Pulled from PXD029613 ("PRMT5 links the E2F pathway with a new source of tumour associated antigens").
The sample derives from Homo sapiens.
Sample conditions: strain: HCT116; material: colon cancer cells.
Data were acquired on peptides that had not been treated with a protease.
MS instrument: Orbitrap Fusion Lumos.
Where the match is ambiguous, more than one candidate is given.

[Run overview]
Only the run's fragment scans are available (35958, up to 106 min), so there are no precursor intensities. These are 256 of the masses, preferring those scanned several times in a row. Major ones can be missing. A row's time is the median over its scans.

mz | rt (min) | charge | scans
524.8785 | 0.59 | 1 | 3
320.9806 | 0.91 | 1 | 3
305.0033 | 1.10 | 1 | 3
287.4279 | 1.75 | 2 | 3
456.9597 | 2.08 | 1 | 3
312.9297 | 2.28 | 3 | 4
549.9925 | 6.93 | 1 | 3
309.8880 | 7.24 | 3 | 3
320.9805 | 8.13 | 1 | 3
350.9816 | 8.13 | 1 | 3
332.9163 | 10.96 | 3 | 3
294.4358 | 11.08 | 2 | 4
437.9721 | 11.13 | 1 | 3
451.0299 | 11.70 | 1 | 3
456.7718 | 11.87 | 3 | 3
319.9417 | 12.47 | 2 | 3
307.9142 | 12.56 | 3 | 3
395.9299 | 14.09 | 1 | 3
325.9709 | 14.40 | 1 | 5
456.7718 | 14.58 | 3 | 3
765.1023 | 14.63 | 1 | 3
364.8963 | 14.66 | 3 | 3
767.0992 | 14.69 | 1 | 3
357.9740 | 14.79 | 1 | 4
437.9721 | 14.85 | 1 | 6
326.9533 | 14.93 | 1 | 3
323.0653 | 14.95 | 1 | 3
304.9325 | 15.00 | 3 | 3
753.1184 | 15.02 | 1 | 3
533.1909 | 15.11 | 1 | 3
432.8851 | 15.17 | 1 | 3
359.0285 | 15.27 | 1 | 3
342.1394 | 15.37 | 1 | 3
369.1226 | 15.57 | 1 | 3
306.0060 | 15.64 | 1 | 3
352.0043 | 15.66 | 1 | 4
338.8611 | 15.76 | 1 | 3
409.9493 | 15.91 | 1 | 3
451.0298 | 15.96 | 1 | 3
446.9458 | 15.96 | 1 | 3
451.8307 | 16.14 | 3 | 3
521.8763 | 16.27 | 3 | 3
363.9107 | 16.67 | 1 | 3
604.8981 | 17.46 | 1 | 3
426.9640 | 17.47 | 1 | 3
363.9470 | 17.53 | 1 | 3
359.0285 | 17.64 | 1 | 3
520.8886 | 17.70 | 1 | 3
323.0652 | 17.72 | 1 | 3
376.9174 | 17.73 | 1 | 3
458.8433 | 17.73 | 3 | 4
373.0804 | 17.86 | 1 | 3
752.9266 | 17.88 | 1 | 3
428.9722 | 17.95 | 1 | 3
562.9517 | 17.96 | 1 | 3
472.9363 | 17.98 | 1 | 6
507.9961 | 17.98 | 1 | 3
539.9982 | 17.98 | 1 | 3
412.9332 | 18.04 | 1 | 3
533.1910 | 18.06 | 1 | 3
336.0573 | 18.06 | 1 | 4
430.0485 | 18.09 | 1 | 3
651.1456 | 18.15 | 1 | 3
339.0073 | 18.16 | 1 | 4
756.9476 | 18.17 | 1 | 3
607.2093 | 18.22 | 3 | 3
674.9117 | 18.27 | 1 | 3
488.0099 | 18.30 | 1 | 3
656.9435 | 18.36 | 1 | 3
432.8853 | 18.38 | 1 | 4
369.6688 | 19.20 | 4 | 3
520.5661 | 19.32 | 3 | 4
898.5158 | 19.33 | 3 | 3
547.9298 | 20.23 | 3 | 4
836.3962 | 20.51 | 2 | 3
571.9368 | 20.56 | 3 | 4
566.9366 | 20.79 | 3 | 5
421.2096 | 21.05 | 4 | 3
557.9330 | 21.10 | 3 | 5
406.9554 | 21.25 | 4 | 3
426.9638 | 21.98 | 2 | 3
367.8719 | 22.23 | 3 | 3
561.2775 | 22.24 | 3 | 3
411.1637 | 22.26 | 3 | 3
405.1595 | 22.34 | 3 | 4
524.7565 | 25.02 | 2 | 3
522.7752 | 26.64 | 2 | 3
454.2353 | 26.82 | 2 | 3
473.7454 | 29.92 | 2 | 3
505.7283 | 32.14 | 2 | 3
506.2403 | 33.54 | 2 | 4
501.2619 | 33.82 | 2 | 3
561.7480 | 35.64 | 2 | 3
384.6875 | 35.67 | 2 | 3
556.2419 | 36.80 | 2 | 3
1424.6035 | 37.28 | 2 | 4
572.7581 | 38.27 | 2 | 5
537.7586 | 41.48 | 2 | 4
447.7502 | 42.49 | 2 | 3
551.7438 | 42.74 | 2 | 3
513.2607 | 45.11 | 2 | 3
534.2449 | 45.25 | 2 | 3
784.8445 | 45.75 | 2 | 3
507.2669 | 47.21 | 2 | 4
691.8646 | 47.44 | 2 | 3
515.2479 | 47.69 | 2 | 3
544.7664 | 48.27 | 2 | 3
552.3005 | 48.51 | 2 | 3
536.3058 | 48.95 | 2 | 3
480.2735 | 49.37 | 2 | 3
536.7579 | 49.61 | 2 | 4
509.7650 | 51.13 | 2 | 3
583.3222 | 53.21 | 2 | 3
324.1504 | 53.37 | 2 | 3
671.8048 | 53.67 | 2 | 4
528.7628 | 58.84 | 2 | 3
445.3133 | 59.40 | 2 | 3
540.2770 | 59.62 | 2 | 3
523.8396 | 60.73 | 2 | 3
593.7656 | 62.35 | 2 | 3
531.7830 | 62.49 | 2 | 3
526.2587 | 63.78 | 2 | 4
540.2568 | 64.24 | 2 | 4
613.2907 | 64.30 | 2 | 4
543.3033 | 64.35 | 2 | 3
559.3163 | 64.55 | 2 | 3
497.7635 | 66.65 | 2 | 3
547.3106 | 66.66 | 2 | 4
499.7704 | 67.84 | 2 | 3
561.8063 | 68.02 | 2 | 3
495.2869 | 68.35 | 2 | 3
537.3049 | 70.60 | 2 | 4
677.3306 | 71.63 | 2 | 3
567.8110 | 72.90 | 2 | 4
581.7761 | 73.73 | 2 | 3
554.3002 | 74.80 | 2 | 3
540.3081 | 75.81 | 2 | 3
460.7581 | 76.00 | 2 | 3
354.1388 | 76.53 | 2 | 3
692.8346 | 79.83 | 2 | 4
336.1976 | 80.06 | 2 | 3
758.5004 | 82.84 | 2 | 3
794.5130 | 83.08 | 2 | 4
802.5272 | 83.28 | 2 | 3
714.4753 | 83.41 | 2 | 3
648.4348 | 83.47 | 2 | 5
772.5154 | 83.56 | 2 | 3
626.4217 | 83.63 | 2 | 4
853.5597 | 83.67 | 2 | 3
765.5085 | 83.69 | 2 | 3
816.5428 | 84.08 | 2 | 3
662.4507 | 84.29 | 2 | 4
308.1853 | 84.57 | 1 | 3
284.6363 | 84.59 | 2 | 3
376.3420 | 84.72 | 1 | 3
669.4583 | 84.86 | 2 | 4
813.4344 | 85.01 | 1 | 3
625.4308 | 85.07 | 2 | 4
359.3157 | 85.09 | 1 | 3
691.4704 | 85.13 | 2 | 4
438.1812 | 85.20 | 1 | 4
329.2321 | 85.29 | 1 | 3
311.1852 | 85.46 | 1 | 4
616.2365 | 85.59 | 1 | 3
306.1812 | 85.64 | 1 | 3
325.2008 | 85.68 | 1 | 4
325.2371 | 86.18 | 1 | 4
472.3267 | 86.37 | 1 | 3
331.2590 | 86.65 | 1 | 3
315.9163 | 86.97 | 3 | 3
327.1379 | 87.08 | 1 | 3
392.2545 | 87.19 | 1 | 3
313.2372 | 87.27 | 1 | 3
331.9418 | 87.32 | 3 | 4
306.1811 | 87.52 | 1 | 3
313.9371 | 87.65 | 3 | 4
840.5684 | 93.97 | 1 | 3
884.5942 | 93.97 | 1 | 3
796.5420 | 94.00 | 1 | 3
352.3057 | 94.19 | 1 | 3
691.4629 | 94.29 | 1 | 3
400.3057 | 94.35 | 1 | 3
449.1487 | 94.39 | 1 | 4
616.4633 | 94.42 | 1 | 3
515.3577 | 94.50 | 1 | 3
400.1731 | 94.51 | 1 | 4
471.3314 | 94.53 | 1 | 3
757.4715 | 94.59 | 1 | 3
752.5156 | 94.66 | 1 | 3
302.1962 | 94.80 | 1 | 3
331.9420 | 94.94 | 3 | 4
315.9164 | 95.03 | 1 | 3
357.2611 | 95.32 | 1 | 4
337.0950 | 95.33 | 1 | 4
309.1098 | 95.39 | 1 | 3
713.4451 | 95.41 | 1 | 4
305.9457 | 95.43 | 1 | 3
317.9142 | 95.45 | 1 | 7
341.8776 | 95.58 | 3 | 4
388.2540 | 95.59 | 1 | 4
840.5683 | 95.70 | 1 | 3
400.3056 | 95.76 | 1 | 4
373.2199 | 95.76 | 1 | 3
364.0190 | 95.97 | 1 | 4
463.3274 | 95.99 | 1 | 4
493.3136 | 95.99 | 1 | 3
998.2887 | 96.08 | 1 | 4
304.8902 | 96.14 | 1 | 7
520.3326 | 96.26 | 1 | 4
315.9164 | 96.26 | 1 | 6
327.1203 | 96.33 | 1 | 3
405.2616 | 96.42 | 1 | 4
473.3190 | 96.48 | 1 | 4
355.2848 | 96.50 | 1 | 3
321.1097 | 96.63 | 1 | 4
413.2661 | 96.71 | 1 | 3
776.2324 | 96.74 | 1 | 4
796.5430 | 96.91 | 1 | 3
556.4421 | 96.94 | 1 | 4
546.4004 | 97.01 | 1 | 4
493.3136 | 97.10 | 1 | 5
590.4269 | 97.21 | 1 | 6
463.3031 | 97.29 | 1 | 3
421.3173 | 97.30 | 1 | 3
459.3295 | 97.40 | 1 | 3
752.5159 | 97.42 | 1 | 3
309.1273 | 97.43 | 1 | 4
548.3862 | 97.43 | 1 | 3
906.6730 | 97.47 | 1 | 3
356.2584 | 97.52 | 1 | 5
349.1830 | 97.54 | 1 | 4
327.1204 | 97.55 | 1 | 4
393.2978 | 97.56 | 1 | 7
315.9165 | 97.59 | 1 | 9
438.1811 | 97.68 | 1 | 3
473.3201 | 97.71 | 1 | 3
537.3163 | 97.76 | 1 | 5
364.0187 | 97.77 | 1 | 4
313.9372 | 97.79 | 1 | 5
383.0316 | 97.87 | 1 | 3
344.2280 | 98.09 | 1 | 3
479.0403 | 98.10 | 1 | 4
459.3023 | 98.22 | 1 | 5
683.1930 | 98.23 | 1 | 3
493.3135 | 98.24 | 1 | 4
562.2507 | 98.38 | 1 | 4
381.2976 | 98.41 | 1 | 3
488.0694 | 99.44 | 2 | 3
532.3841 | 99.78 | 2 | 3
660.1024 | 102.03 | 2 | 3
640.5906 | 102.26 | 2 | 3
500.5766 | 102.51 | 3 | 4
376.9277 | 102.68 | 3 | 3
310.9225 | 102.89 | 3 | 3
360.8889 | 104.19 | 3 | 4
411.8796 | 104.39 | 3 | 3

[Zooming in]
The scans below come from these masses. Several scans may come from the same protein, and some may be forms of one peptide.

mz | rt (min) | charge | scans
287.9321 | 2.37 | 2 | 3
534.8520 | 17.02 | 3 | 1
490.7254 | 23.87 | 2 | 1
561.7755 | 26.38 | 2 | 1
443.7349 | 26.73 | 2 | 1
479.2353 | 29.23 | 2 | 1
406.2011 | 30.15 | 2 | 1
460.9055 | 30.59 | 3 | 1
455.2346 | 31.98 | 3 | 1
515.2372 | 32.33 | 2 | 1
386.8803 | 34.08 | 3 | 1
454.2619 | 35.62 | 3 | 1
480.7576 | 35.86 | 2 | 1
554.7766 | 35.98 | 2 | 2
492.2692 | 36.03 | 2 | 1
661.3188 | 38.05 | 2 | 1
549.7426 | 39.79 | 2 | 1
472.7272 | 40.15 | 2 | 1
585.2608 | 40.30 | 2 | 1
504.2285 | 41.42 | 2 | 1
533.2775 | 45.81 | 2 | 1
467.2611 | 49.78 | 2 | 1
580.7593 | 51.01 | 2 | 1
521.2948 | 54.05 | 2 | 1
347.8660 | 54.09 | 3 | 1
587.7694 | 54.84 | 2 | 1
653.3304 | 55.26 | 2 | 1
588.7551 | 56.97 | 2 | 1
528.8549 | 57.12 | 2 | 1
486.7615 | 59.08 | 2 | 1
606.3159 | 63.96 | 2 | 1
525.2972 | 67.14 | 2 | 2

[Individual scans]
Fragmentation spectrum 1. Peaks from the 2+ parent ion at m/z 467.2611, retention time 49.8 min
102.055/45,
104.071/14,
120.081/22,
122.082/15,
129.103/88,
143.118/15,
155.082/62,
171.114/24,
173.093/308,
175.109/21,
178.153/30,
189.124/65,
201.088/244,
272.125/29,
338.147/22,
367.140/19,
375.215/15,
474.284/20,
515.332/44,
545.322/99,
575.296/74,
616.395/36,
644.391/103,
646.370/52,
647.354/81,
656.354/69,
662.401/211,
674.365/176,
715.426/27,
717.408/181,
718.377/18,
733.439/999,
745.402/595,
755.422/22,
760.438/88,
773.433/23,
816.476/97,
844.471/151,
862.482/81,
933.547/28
Marked peaks: 189.124 -> y2; 515.332 -> y5; 662.401 -> y6; 733.439 -> y7; 862.482 -> y8; 201.088 -> b2; 272.125 -> b3; 575.296 -> b5; 674.365 -> b6; 745.402 -> b7; 844.471 -> b8; 171.114 -> y2-H2O; 656.354 -> b6-H2O; 173.093 -> a2; 646.370 -> a6; 717.408 -> a7; 816.476 -> a8; 375.215 -> internal-AFR; 474.284 -> internal-AFRV; 102.055 -> Imm-E; 120.081 -> Imm-F
Shortlist:
  AEAFRVAVA, 99%

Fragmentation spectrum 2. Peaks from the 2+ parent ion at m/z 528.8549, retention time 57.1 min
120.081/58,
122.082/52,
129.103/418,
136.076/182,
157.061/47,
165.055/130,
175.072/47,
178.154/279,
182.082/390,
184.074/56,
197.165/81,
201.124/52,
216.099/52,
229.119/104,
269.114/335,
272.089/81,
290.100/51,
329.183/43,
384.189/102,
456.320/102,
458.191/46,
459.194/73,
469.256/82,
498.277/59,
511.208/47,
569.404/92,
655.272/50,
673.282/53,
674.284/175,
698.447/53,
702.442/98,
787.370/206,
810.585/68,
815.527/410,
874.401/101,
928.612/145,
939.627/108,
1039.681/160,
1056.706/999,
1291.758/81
Marked peaks: 702.442 -> y6; 815.527 -> y7; 928.612 -> y8; 456.320 -> b4; 810.585 -> b7; 939.627 -> b8; 229.119 -> y2-H2O; 1056.706 -> precursor
Shortlist:
  KILTKLLEV, 98%

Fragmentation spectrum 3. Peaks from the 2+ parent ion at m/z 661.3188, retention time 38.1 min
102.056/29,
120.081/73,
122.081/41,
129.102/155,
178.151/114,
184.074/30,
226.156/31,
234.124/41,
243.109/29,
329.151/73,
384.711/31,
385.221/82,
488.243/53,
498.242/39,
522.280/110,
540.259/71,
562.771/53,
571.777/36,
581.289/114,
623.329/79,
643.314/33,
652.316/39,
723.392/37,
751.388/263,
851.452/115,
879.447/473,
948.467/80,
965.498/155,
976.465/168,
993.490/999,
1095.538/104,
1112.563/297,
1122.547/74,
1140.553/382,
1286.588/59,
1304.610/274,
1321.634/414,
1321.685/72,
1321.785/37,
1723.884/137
Marked peaks: 329.151 -> y2; 385.221 -> b3; 522.280 -> b4; 623.329 -> b5; 751.388 -> b6; 879.447 -> b7; 993.490 -> b8; 1140.553 -> b9; 976.465 -> b8-NH3; 488.243 -> b8-H2O 2+; 1122.547 -> b9-H2O; 723.392 -> a6; 851.452 -> a7; 965.498 -> a8; 1112.563 -> a9; 652.316 -> precursor-H2O 2+; 1321.634 -> precursor; 243.109 -> internal-QN; 120.081 -> Imm-F
Shortlist:
  RLDHTQQNFY, 99%

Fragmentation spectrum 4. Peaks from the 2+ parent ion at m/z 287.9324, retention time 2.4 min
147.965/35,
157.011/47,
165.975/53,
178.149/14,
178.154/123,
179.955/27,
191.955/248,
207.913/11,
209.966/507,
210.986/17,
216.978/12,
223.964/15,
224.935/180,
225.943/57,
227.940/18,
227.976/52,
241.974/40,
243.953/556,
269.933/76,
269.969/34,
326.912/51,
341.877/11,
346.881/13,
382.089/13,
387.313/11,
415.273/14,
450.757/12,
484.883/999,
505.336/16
Marked peaks: nothing assigned
Shortlist: not identified

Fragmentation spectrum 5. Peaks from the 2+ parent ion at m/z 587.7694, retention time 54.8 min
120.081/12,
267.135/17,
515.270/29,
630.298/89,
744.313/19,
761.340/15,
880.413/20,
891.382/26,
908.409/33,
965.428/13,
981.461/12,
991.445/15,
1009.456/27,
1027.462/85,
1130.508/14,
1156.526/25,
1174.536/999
Marked peaks: 267.135 -> y2; 515.270 -> b4; 630.298 -> b5; 761.340 -> b6; 908.409 -> b7; 1009.456 -> b8; 744.313 -> b6-NH3; 891.382 -> b7-NH3; 991.445 -> b8-H2O; 880.413 -> a7; 981.461 -> a8; 1174.536 -> precursor; 120.081 -> Imm-F
Shortlist:
  RRSDDMFTF, 99%

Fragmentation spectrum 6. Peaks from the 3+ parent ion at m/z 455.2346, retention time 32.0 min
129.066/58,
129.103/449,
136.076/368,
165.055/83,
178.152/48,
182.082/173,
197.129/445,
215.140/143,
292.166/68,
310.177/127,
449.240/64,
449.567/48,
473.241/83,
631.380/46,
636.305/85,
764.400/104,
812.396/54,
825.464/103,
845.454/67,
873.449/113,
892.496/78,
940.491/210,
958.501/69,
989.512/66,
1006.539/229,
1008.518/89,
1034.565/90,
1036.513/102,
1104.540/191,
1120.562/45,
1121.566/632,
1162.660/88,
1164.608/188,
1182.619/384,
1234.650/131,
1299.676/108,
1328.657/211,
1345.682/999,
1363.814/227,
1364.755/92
Marked peaks: 182.082 -> y1; 310.177 -> y2; 473.241 -> y3; 636.305 -> y4; 764.400 -> y5; 892.496 -> y6; 1006.539 -> y7; 1121.566 -> y8; 1234.650 -> y9; 1182.619 -> b9; 292.166 -> y2-H2O; 989.512 -> y7-NH3; 1104.540 -> y8-NH3; 873.449 -> b7-H2O; 1036.513 -> b8-H2O; 1164.608 -> b9-H2O; 215.140 -> a2; 136.076 -> Imm-Y
Shortlist:
  EIDNKKYYKY, 99%

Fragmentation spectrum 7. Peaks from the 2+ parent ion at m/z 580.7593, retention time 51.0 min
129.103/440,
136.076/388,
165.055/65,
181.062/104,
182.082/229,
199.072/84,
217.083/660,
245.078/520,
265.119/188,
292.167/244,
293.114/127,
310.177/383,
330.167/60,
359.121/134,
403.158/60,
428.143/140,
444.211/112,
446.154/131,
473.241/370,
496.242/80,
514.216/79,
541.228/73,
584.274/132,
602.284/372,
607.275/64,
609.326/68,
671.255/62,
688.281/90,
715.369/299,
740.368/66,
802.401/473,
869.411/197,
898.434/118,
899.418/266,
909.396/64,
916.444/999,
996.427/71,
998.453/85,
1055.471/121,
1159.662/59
Marked peaks: 182.082 -> y1; 310.177 -> y2; 473.241 -> y3; 602.284 -> y4; 715.369 -> y5; 802.401 -> y6; 916.444 -> y7; 245.078 -> b2; 359.121 -> b3; 446.154 -> b4; 688.281 -> b6; 292.167 -> y2-H2O; 584.274 -> y4-H2O; 898.434 -> y7-H2O; 899.418 -> y7-NH3; 428.143 -> b4-H2O; 541.228 -> b5-H2O; 671.255 -> b6-NH3; 217.083 -> a2; 265.119 -> internal-EY-CO; 293.114 -> internal-EY; 330.167 -> internal-SLE; 444.211 -> internal-ENSL; 136.076 -> Imm-Y
Shortlist:
  DENSLEYKY, 99%

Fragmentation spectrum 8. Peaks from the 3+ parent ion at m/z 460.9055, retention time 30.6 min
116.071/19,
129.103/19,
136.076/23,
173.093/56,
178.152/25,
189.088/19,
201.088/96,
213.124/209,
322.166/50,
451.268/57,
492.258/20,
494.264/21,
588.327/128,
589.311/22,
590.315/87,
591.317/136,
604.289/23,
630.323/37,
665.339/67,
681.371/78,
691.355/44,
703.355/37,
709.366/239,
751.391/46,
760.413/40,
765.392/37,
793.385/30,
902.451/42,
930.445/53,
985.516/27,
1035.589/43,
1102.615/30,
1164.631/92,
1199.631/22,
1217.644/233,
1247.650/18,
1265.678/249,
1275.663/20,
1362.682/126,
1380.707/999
Marked peaks: 451.268 -> y3; 588.327 -> y4; 751.391 -> y5; 1035.589 -> y7; 1164.631 -> y8; 1265.678 -> y9; 630.323 -> b5; 793.385 -> b6; 930.445 -> b7; 1199.631 -> b9; 591.317 -> b9-H2O 2+; 189.088 -> a2; 765.392 -> a6; 902.451 -> a7; 1380.707 -> precursor; 136.076 -> Imm-Y
Shortlist:
  DTERKYHLRY, 99%

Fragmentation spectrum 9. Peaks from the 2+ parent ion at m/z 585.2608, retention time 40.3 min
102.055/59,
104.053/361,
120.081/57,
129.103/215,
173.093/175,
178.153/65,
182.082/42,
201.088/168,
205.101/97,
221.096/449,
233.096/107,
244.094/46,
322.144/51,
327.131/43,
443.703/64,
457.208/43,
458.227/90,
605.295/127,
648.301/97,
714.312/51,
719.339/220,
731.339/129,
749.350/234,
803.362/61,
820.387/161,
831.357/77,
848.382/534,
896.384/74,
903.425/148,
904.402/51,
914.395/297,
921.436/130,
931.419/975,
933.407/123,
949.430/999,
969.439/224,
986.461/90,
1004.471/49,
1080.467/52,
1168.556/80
Marked peaks: 221.096 -> y2; 322.144 -> y3; 969.439 -> y8; 201.088 -> b2; 458.227 -> b4; 605.295 -> b5; 719.339 -> b6; 848.382 -> b7; 949.430 -> b8; 1080.467 -> b9; 831.357 -> b7-NH3; 931.419 -> b8-H2O; 173.093 -> a2; 820.387 -> a7; 921.436 -> a8; 205.101 -> internal-TM-CO; 233.096 -> internal-TM; 244.094 -> internal-NE; 102.055 -> Imm-E; 104.053 -> Imm-M; 120.081 -> Imm-F
Shortlist:
  AEKEFNETMA, 99%

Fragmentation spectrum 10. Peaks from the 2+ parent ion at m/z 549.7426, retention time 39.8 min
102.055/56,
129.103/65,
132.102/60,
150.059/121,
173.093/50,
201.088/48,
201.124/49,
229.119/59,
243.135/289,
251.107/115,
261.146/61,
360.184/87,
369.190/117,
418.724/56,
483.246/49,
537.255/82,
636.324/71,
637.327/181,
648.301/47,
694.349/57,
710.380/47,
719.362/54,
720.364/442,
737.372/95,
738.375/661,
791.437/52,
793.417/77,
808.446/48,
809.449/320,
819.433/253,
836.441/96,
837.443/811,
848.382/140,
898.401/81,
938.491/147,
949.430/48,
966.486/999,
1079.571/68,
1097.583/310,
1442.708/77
Against scan 9, the neutral mass is about 71.04 Da lighter. Recurring here: scan 9's b2, b7 and b8. Shifted by that mass: that scan's y2 to 150.059 (y1 here), y3 to 251.107 (y2 here), y8 to 898.401 (y7 here).
Marked peaks: 150.059 -> y1; 251.107 -> y2; 898.401 -> y7; 201.088 -> b2; 848.382 -> b7; 949.430 -> b8; 173.093 -> a2; 102.055 -> Imm-E
Shortlist:
  AEKEFNETM, 90%
Apparently also in the isolation window: HRNEVTVEL, 2+, precursor 548.79. Ions: 132.102 -> y1; 261.146 -> y2; 537.255 -> b4; 636.324 -> b5; 737.372 -> b6; 836.441 -> b7

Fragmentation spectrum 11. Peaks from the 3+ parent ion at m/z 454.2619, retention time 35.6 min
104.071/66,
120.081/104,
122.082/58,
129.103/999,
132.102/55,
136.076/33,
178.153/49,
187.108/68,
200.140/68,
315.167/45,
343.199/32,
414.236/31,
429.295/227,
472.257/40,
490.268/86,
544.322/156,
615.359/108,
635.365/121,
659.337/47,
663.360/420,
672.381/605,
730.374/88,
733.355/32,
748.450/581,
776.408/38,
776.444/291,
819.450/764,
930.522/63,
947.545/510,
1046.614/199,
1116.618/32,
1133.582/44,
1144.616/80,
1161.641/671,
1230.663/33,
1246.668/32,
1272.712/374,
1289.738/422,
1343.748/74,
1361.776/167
Marked peaks: nothing assigned
Shortlist: unidentified

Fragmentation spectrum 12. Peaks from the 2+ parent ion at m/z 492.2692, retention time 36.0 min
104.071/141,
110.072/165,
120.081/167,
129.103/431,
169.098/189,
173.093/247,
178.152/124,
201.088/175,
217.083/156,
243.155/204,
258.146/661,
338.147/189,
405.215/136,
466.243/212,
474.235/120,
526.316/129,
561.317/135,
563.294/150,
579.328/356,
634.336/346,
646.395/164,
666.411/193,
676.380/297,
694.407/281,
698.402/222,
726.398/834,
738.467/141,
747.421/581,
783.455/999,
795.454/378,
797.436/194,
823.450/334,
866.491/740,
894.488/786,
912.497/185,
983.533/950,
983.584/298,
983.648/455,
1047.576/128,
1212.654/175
Marked peaks: 258.146 -> y3; 405.215 -> y4; 646.395 -> y6; 783.455 -> y7; 912.497 -> y8; 201.088 -> b2; 338.147 -> b3; 466.243 -> b4; 579.328 -> b5; 726.398 -> b6; 823.450 -> b7; 894.488 -> b8; 561.317 -> b5-H2O; 173.093 -> a2; 698.402 -> a6; 795.454 -> a7; 866.491 -> a8; 983.533 -> precursor; 169.098 -> internal-PA; 526.316 -> internal-HKIF; 110.072 -> Imm-H; 120.081 -> Imm-F
Shortlist:
  AEHKIFPAA, 99%

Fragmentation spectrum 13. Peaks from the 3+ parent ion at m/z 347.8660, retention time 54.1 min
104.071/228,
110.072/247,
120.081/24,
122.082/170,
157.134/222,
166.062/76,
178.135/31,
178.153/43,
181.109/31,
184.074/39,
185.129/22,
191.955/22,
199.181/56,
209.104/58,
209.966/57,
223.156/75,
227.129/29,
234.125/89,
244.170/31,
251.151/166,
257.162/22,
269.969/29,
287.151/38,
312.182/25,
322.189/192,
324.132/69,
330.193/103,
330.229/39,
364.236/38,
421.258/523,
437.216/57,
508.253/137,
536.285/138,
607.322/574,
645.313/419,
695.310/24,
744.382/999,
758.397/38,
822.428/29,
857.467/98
Marked peaks: 421.258 -> y3; 536.285 -> y4; 607.322 -> y5; 744.382 -> y6; 857.467 -> y7; 185.129 -> b2; 257.162 -> y2-NH3; 157.134 -> a2; 181.109 -> internal-HA-CO; 209.104 -> internal-HA; 223.156 -> internal-LH-CO; 251.151 -> internal-LH; 322.189 -> internal-LHA; 324.132 -> internal-HAD; 364.236 -> internal-LLH; 437.216 -> internal-LHAD; 110.072 -> Imm-H; 120.081 -> Imm-F
Shortlist:
  ALLHADFRV, 99%

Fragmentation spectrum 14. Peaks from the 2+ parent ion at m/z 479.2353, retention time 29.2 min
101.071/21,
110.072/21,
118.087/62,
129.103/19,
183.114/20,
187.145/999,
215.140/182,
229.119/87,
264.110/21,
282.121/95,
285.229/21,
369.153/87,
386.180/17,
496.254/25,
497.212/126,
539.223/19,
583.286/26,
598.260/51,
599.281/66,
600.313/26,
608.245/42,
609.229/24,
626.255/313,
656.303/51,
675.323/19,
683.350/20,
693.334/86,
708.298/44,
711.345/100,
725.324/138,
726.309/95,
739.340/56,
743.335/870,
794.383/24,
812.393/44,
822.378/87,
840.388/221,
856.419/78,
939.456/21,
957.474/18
Marked peaks: 118.087 -> y1; 599.281 -> y5; 656.303 -> y6; 743.335 -> y7; 856.419 -> y8; 215.140 -> b2; 496.254 -> b5; 583.286 -> b6; 711.345 -> b7; 840.388 -> b8; 229.119 -> y2-H2O; 725.324 -> y7-H2O; 726.309 -> y7-NH3; 693.334 -> b7-H2O; 822.378 -> b8-H2O; 187.145 -> a2; 683.350 -> a7; 812.393 -> a8; 264.110 -> internal-SGH-H2O; 282.121 -> internal-SGH; 369.153 -> internal-SGHS; 101.071 -> Imm-Q; 110.072 -> Imm-H
Shortlist:
  TLSGHSQEV, 99%

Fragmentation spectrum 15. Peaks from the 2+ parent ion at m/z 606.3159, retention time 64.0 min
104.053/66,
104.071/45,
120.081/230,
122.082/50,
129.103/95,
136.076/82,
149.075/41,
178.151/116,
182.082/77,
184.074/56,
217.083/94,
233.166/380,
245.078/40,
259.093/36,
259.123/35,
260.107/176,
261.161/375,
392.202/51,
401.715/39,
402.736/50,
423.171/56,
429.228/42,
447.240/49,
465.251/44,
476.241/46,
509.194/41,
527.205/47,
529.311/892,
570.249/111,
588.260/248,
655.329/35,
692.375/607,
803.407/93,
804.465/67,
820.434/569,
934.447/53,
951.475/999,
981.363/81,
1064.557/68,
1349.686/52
Marked peaks: 529.311 -> y5; 692.375 -> y6; 820.434 -> y7; 951.475 -> y8; 476.241 -> y8 2+; 1064.557 -> y9; 261.161 -> b2; 392.202 -> b3; 803.407 -> y7-NH3; 401.715 -> y7-H2O 2+; 934.447 -> y8-NH3; 233.166 -> a2; 260.107 -> internal-MQ; 423.171 -> internal-MQY; 104.053 -> Imm-M; 120.081 -> Imm-F; 136.076 -> Imm-Y
Shortlist:
  FLMQYPGRSL, 99%

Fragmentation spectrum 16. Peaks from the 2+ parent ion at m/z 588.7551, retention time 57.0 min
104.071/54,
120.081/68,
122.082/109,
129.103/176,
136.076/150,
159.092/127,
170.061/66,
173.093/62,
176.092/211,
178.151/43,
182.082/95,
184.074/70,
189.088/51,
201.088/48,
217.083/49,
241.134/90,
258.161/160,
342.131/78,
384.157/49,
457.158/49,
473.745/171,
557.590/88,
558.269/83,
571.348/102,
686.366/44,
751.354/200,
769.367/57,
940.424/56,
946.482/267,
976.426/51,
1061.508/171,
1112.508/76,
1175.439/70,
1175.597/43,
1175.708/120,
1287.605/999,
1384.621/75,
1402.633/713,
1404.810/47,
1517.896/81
Marked peaks: 976.426 -> y7; 201.088 -> b2; 940.424 -> b7; 173.093 -> a2; 120.081 -> Imm-F; 136.076 -> Imm-Y; 159.092 -> Imm-W
Shortlist:
  AEKFWYDM[+15.9949]A, 90%

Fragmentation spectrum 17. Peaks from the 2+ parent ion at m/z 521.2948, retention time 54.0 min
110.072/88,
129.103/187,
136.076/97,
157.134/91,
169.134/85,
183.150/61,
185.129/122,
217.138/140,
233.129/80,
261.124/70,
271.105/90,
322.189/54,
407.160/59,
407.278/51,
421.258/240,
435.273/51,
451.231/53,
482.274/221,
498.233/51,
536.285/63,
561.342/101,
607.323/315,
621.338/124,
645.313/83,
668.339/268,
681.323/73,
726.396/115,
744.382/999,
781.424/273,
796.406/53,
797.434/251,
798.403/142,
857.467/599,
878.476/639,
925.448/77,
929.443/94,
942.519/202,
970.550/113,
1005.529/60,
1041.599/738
The same neutral mass as scan 13, in a different charge state and at about the same time. The peaks in common include scan 13's b2, y3, y4, y5, y6 and y7.
Marked peaks: 421.258 -> y3; 536.285 -> y4; 607.323 -> y5; 744.382 -> y6; 857.467 -> y7; 970.550 -> y8; 185.129 -> b2; 435.273 -> b4; 621.338 -> b6; 157.134 -> a2; 407.278 -> a4; 322.189 -> internal-LHA; 110.072 -> Imm-H
Shortlist:
  ALLHADFRV, 99%
Apparently also in the isolation window: LMVDHVTEV, 2+, precursor 521.77. Ions: 796.406 -> b7; 798.403 -> y7; 925.448 -> b8; 929.443 -> y8

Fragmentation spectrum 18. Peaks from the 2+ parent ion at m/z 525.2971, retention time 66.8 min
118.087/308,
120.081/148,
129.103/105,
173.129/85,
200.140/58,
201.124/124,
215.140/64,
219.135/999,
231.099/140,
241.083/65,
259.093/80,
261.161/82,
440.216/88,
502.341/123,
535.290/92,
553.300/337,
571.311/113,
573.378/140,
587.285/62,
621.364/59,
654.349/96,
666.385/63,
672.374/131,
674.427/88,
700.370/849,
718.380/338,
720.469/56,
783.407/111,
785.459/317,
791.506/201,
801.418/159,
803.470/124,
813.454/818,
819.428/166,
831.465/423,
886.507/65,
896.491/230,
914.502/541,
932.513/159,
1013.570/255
Marked peaks: 118.087 -> y1; 219.135 -> y2; 720.469 -> y6; 791.506 -> y7; 259.093 -> b2; 571.311 -> b5; 718.380 -> b6; 831.465 -> b7; 932.513 -> b8; 201.124 -> y2-H2O; 241.083 -> b2-H2O; 440.216 -> b4-H2O; 553.300 -> b5-H2O; 700.370 -> b6-H2O; 813.454 -> b7-H2O; 914.502 -> b8-H2O; 231.099 -> a2; 803.470 -> a7; 200.140 -> internal-AK; 215.140 -> internal-IT; 261.161 -> internal-IF; 502.341 -> internal-KIFI; 120.081 -> Imm-F
Shortlist:
  EEAKIFITV, 99%

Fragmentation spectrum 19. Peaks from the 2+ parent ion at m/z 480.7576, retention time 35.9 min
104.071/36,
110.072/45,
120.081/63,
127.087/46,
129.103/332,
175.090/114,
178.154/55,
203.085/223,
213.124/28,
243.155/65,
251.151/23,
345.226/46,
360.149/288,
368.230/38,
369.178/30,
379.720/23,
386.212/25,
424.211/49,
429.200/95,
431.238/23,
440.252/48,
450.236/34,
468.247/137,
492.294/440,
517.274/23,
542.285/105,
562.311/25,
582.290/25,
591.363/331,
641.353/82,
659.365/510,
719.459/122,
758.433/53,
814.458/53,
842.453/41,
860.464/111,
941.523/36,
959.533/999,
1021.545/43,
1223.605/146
Marked peaks: 368.230 -> y3; 562.311 -> y5; 659.365 -> y6; 758.433 -> y7; 379.720 -> y7 2+; 203.085 -> b2; 175.090 -> a2; 429.200 -> internal-PGHH; 542.285 -> internal-PGHHI; 110.072 -> Imm-H
Shortlist:
  AMVPGHHIV, 90%

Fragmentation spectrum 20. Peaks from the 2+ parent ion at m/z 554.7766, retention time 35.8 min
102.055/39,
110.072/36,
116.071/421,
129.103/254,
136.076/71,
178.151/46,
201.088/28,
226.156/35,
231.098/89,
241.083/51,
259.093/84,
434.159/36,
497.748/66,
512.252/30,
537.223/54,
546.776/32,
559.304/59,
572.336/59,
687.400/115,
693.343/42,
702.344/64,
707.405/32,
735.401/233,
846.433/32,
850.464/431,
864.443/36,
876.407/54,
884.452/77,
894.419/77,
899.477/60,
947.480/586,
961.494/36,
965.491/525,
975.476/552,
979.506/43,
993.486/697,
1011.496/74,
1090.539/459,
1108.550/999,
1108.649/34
Marked peaks: 116.071 -> y1; 559.304 -> y5; 687.400 -> y6; 850.464 -> y7; 979.506 -> y8; 259.093 -> b2; 894.419 -> b7; 993.486 -> b8; 961.494 -> y8-H2O; 241.083 -> b2-H2O; 876.407 -> b7-H2O; 975.476 -> b8-H2O; 102.055 -> a1; 231.098 -> a2; 965.491 -> a8; 1108.550 -> precursor; 136.076 -> Imm-Y
Shortlist:
  EEYKRMGVP, 99%

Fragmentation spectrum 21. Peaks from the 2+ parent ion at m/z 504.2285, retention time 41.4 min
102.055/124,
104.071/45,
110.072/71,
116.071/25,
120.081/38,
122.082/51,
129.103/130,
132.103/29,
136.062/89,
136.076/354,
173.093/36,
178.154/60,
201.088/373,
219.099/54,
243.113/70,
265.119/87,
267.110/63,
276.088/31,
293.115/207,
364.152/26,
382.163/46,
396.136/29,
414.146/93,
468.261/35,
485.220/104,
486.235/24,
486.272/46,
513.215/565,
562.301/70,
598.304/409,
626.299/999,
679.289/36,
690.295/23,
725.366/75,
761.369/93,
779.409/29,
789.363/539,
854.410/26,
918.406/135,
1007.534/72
Marked peaks: 219.099 -> y2; 382.163 -> y3; 267.110 -> b2; 414.146 -> b3; 513.215 -> b4; 626.299 -> b5; 789.363 -> b6; 918.406 -> b7; 201.088 -> y2-H2O; 364.152 -> y3-H2O; 396.136 -> b3-H2O; 562.301 -> b5-CH4SO; 725.366 -> b6-CH4SO; 854.410 -> b7-CH4SO; 485.220 -> a4; 598.304 -> a5; 761.369 -> a6; 265.119 -> internal-YE-CO; 293.115 -> internal-YE; 102.055 -> Imm-E; 110.072 -> Imm-H; 136.076 -> Imm-Y
Shortlist:
  HEM[+15.9949]VIYEA, 99%

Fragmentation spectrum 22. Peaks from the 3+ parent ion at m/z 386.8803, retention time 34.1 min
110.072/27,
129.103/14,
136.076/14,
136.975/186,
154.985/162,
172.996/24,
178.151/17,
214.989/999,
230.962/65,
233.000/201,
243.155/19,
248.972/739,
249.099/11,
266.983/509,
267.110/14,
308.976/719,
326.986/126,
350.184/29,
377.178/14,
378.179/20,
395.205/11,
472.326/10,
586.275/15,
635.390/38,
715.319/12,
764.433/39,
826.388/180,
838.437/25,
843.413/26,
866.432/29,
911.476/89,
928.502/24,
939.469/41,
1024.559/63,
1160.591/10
Marked peaks: 472.326 -> y4; 635.390 -> y5; 764.433 -> y6; 395.205 -> b3; 843.413 -> b6; 378.179 -> b3-NH3; 826.388 -> b6-NH3; 939.469 -> b7-NH3; 110.072 -> Imm-H; 136.076 -> Imm-Y
Shortlist:
  KEHEYRLLA, 90%

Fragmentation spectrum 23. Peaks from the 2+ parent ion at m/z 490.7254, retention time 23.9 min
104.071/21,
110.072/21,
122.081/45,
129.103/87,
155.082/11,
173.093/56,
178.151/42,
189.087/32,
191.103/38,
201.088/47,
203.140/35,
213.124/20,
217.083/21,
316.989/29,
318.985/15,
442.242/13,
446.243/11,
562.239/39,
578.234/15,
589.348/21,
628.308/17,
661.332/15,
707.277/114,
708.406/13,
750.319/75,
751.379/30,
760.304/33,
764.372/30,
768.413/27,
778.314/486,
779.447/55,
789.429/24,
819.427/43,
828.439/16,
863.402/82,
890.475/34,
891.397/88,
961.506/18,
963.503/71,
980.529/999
Marked peaks: 203.140 -> y2; 764.372 -> y7; 217.083 -> b2; 578.234 -> b5; 707.277 -> b6; 778.314 -> b7; 891.397 -> b8; 760.304 -> b7-H2O; 189.087 -> a2; 750.319 -> a7; 863.402 -> a8; 110.072 -> Imm-H
Shortlist:
  SESHHEALA, 99%

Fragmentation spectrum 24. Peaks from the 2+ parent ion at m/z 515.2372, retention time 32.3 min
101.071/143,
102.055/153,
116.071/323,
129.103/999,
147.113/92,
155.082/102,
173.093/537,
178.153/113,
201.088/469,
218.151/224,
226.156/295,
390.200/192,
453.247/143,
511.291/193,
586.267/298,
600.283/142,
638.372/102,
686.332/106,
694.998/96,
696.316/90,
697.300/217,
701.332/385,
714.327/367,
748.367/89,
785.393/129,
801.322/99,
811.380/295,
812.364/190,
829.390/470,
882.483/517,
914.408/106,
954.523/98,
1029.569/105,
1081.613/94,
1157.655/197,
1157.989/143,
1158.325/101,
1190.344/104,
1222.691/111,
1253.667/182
Marked peaks: 116.071 -> y1; 453.247 -> y4; 600.283 -> y5; 701.332 -> y6; 829.390 -> y7; 201.088 -> b2; 801.322 -> b7; 914.408 -> b8; 811.380 -> y7-H2O; 812.364 -> y7-NH3; 173.093 -> a2; 101.071 -> Imm-Q; 102.055 -> Imm-E
Shortlist:
  AEQTM[+15.9949]SHLP, 99%

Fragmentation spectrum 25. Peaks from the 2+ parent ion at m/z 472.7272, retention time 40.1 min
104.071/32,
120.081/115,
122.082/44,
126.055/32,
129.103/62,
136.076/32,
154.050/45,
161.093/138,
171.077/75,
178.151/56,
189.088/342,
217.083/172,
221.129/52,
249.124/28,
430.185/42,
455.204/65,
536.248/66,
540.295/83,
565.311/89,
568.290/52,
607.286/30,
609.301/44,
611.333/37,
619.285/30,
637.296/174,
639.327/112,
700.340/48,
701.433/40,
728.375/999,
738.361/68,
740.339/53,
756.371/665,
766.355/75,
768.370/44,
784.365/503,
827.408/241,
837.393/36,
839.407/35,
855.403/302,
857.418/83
Marked peaks: 161.093 -> y2; 565.311 -> y5; 728.375 -> y6; 857.418 -> y7; 217.083 -> b2; 536.248 -> b4; 637.296 -> b5; 784.365 -> b6; 855.403 -> b7; 839.407 -> y7-H2O; 619.285 -> b5-H2O; 766.355 -> b6-H2O; 837.393 -> b7-H2O; 189.088 -> a2; 609.301 -> a5; 756.371 -> a6; 827.408 -> a7; 221.129 -> internal-TF-CO; 249.124 -> internal-TF; 568.290 -> internal-YRTF; 120.081 -> Imm-F; 136.076 -> Imm-Y
Shortlist:
  SEYRTFAA, 99%

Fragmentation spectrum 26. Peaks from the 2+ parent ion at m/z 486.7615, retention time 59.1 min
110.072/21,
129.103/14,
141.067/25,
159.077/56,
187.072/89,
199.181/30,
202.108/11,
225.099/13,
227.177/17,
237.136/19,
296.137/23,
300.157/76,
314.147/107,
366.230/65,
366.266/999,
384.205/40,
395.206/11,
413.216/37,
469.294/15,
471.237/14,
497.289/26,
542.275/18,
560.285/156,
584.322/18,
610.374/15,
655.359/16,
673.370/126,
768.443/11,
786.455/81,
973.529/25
Marked peaks: 314.147 -> y3; 413.216 -> y4; 560.285 -> y5; 673.370 -> y6; 786.455 -> y7; 187.072 -> b2; 300.157 -> b3; 296.137 -> y3-H2O; 395.206 -> y4-H2O; 542.275 -> y5-H2O; 655.359 -> y6-H2O; 768.443 -> y7-H2O; 159.077 -> a2; 384.205 -> internal-FVH; 471.237 -> internal-FVHS; 497.289 -> internal-LFVH; 110.072 -> Imm-H
Shortlist:
  GELLFVHSA, 99%

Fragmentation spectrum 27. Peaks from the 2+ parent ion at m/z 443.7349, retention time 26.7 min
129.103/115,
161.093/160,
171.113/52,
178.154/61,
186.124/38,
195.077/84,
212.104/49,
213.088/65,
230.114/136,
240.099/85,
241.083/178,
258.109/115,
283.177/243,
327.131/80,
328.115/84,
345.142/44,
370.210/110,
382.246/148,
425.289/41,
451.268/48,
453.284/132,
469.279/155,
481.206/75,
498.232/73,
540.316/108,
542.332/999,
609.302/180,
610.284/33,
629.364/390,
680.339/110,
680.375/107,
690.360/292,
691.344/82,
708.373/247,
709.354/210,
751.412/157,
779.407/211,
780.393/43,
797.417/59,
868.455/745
Marked peaks: 161.093 -> y2; 542.332 -> y6; 629.364 -> y7; 258.109 -> b2; 345.142 -> b3; 797.417 -> b8; 240.099 -> b2-H2O; 241.083 -> b2-NH3; 327.131 -> b3-H2O; 328.115 -> b3-NH3; 481.206 -> b5-H2O; 609.302 -> b6-H2O; 610.284 -> b6-NH3; 708.373 -> b7-H2O; 709.354 -> b7-NH3; 779.407 -> b8-H2O; 780.393 -> b8-NH3; 230.114 -> a2; 171.113 -> internal-VA; 186.124 -> internal-GK; 283.177 -> internal-PGK; 370.210 -> internal-SPGK; 382.246 -> internal-PGKV; 453.284 -> internal-PGKVA
Shortlist:
  QESPGKVAA, 99%

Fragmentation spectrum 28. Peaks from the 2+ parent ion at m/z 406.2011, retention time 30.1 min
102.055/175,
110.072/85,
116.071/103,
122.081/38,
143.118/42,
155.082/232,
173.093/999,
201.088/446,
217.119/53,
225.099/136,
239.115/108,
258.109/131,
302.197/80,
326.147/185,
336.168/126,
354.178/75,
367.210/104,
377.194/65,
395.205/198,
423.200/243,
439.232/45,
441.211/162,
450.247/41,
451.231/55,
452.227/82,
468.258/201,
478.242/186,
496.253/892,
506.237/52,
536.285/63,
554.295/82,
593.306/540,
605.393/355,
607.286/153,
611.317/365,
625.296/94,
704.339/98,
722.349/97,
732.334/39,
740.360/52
Marked peaks: 116.071 -> y1; 217.119 -> y2; 354.178 -> y3; 441.211 -> y4; 554.295 -> y5; 611.317 -> y6; 740.360 -> y7; 201.088 -> b2; 258.109 -> b3; 336.168 -> y3-H2O; 423.200 -> y4-H2O; 536.285 -> y5-H2O; 593.306 -> y6-H2O; 722.349 -> y7-H2O; 173.093 -> a2; 225.099 -> internal-SH; 239.115 -> internal-HT; 326.147 -> internal-SHT; 395.205 -> internal-GLSH; 439.232 -> internal-LSHT; 102.055 -> Imm-E; 110.072 -> Imm-H
Shortlist:
  AEGLSHTP, 99%

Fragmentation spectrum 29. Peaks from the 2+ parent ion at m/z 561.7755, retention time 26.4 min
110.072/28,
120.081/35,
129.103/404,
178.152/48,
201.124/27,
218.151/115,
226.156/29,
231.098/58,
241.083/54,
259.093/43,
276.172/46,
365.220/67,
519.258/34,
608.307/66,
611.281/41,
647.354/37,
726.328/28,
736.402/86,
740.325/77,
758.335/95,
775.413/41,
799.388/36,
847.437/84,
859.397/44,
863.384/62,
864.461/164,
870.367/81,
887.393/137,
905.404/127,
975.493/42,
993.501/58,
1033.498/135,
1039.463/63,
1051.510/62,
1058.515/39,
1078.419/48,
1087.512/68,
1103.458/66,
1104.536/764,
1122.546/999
Marked peaks: 218.151 -> y2; 365.220 -> y3; 608.307 -> y5; 736.402 -> y6; 864.461 -> y7; 993.501 -> y8; 259.093 -> b2; 758.335 -> b6; 905.404 -> b7; 1033.498 -> b8; 201.124 -> y2-NH3; 847.437 -> y7-NH3; 975.493 -> y8-H2O; 241.083 -> b2-H2O; 611.281 -> b5-H2O; 740.325 -> b6-H2O; 887.393 -> b7-H2O; 231.098 -> a2; 1122.546 -> precursor; 519.258 -> internal-KNEF; 120.081 -> Imm-F
Shortlist:
  EEQKNEFKA, 99%

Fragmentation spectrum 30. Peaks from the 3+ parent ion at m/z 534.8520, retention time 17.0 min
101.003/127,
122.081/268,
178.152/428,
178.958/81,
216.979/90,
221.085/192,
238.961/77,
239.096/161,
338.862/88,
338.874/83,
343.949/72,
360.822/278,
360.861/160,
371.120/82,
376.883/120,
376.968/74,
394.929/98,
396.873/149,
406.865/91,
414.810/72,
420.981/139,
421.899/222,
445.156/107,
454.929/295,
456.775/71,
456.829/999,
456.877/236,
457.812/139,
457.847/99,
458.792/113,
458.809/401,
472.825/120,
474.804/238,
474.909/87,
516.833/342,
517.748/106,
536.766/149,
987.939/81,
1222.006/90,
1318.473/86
Marked peaks: nothing assigned
Shortlist: unassigned

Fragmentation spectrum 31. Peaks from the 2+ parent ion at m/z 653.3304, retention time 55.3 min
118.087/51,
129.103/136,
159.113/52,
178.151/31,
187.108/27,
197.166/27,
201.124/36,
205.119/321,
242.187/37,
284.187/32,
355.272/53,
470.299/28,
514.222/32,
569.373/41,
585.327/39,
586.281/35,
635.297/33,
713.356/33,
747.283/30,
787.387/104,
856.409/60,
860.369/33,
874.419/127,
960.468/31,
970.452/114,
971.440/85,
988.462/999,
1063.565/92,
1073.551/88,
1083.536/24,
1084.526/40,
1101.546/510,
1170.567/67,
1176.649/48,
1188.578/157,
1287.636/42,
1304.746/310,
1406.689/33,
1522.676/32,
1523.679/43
Marked peaks: 118.087 -> y1; 205.119 -> y2; 242.187 -> b2; 355.272 -> b3; 470.299 -> b4; 585.327 -> b5; 787.387 -> b7; 874.419 -> b8; 988.462 -> b9; 1101.546 -> b10; 1188.578 -> b11; 187.108 -> y2-H2O; 856.409 -> b8-H2O; 970.452 -> b9-H2O; 971.440 -> b9-NH3; 1083.536 -> b10-H2O; 1084.526 -> b10-NH3; 1170.567 -> b11-H2O; 586.281 -> b11-NH3 2+; 960.468 -> a9; 1073.551 -> a10; 201.124 -> internal-LS
Shortlist:
  KIIDDSDSNLSV, 70%
  KILDDSDSNLSV, 25%

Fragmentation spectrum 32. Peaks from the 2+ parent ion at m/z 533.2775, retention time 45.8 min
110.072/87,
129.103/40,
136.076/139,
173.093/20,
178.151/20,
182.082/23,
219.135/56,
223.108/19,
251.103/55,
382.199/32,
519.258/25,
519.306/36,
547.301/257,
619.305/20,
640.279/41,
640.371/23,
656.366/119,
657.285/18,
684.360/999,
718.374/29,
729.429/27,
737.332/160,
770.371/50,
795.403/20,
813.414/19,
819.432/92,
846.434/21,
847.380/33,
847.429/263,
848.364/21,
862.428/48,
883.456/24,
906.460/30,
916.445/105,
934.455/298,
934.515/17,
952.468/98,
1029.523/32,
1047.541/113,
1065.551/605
Marked peaks: 219.135 -> y2; 382.199 -> y3; 519.258 -> y4; 795.403 -> y6; 547.301 -> b4; 684.360 -> b5; 847.429 -> b6; 934.455 -> b7; 916.445 -> b7-H2O; 519.306 -> a4; 656.366 -> a5; 819.432 -> a6; 906.460 -> a7; 1065.551 -> precursor; 223.108 -> internal-YS-CO; 251.103 -> internal-YS; 110.072 -> Imm-H; 136.076 -> Imm-Y
Shortlist:
  RNYLHYSL, 99%

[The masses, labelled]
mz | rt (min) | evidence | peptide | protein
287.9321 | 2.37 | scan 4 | unknown | -
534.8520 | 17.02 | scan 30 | unknown | -
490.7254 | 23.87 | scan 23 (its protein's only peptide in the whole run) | SESHHEALA | SYT1 (rests on one peptide)
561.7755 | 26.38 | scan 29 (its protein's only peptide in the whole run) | EEQKNEFKA | TNNC1 (rests on one peptide)
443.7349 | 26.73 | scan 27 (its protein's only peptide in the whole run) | QESPGKVAA | MCM2 (rests on one peptide)
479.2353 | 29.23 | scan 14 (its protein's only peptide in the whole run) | TLSGHSQEV | CDC20 (rests on one peptide)
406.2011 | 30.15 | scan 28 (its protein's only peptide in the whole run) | AEGLSHTP | PELI1 (rests on one peptide)
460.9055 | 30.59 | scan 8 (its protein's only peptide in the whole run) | DTERKYHLRY | UNKL (rests on one peptide)
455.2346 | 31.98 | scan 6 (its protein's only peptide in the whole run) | EIDNKKYYKY | RNASEH2B (rests on one peptide)
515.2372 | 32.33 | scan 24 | AEQTM[+15.9949]SHLP | RBM4B
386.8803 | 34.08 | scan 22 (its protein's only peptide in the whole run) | KEHEYRLLA | TRIM27 (rests on one peptide)
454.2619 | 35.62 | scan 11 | unknown | -
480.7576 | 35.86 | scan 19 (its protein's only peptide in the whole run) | AMVPGHHIV | NAA38 (rests on one peptide)
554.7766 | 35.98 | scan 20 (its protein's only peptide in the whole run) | EEYKRMGVP | MTMR6 (rests on one peptide)
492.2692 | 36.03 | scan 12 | AEHKIFPAA | GART
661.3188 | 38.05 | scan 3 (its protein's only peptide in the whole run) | RLDHTQQNFY | ZNF205 (rests on one peptide)
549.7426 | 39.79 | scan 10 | AEKEFNETM | KDM4A
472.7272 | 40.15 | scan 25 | SEYRTFAA | NCAPD3
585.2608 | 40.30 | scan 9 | AEKEFNETMA | KDM4A
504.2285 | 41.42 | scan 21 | HEM[+15.9949]VIYEA | COPG2
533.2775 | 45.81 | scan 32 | RNYLHYSL | PSMD3
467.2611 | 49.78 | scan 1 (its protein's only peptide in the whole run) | AEAFRVAVA | HYAL1 (rests on one peptide)
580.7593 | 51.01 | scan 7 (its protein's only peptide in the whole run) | DENSLEYKY | SUGP2 (rests on one peptide)
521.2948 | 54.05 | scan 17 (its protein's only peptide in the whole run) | ALLHADFRV | TRMT1 (rests on one peptide)
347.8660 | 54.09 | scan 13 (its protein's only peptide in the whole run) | ALLHADFRV | TRMT1 (rests on one peptide)
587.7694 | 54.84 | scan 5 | RRSDDMFTF | RANBP2
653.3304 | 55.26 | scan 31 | KIIDDSDSNLSV (I or L uncertain) | RANBP2 (or a close relative)
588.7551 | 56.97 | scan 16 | AEKFWYDM[+15.9949]A | MACF1
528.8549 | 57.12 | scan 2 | KILTKLLEV | ATP6V1H
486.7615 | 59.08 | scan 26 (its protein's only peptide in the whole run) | GELLFVHSA | CAPN2 (rests on one peptide)
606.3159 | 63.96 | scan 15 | FLMQYPGRSL | DDX24
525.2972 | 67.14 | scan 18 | EEAKIFITV | GRHL2

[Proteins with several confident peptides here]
- Scans 5 and 31: 2 peptides of E3 SUMO-protein ligase RanBP2 (RANBP2, P49792). These scans cover residues 720-731 and 1126-1134 of its 3224 residues. 1 of the peptides could also come from a close relative.
- Scans 9 and 10: 2 peptides of Lysine-specific demethylase 4A (KDM4A, O75164). These scans cover residues 653-662 of its 1064 residues.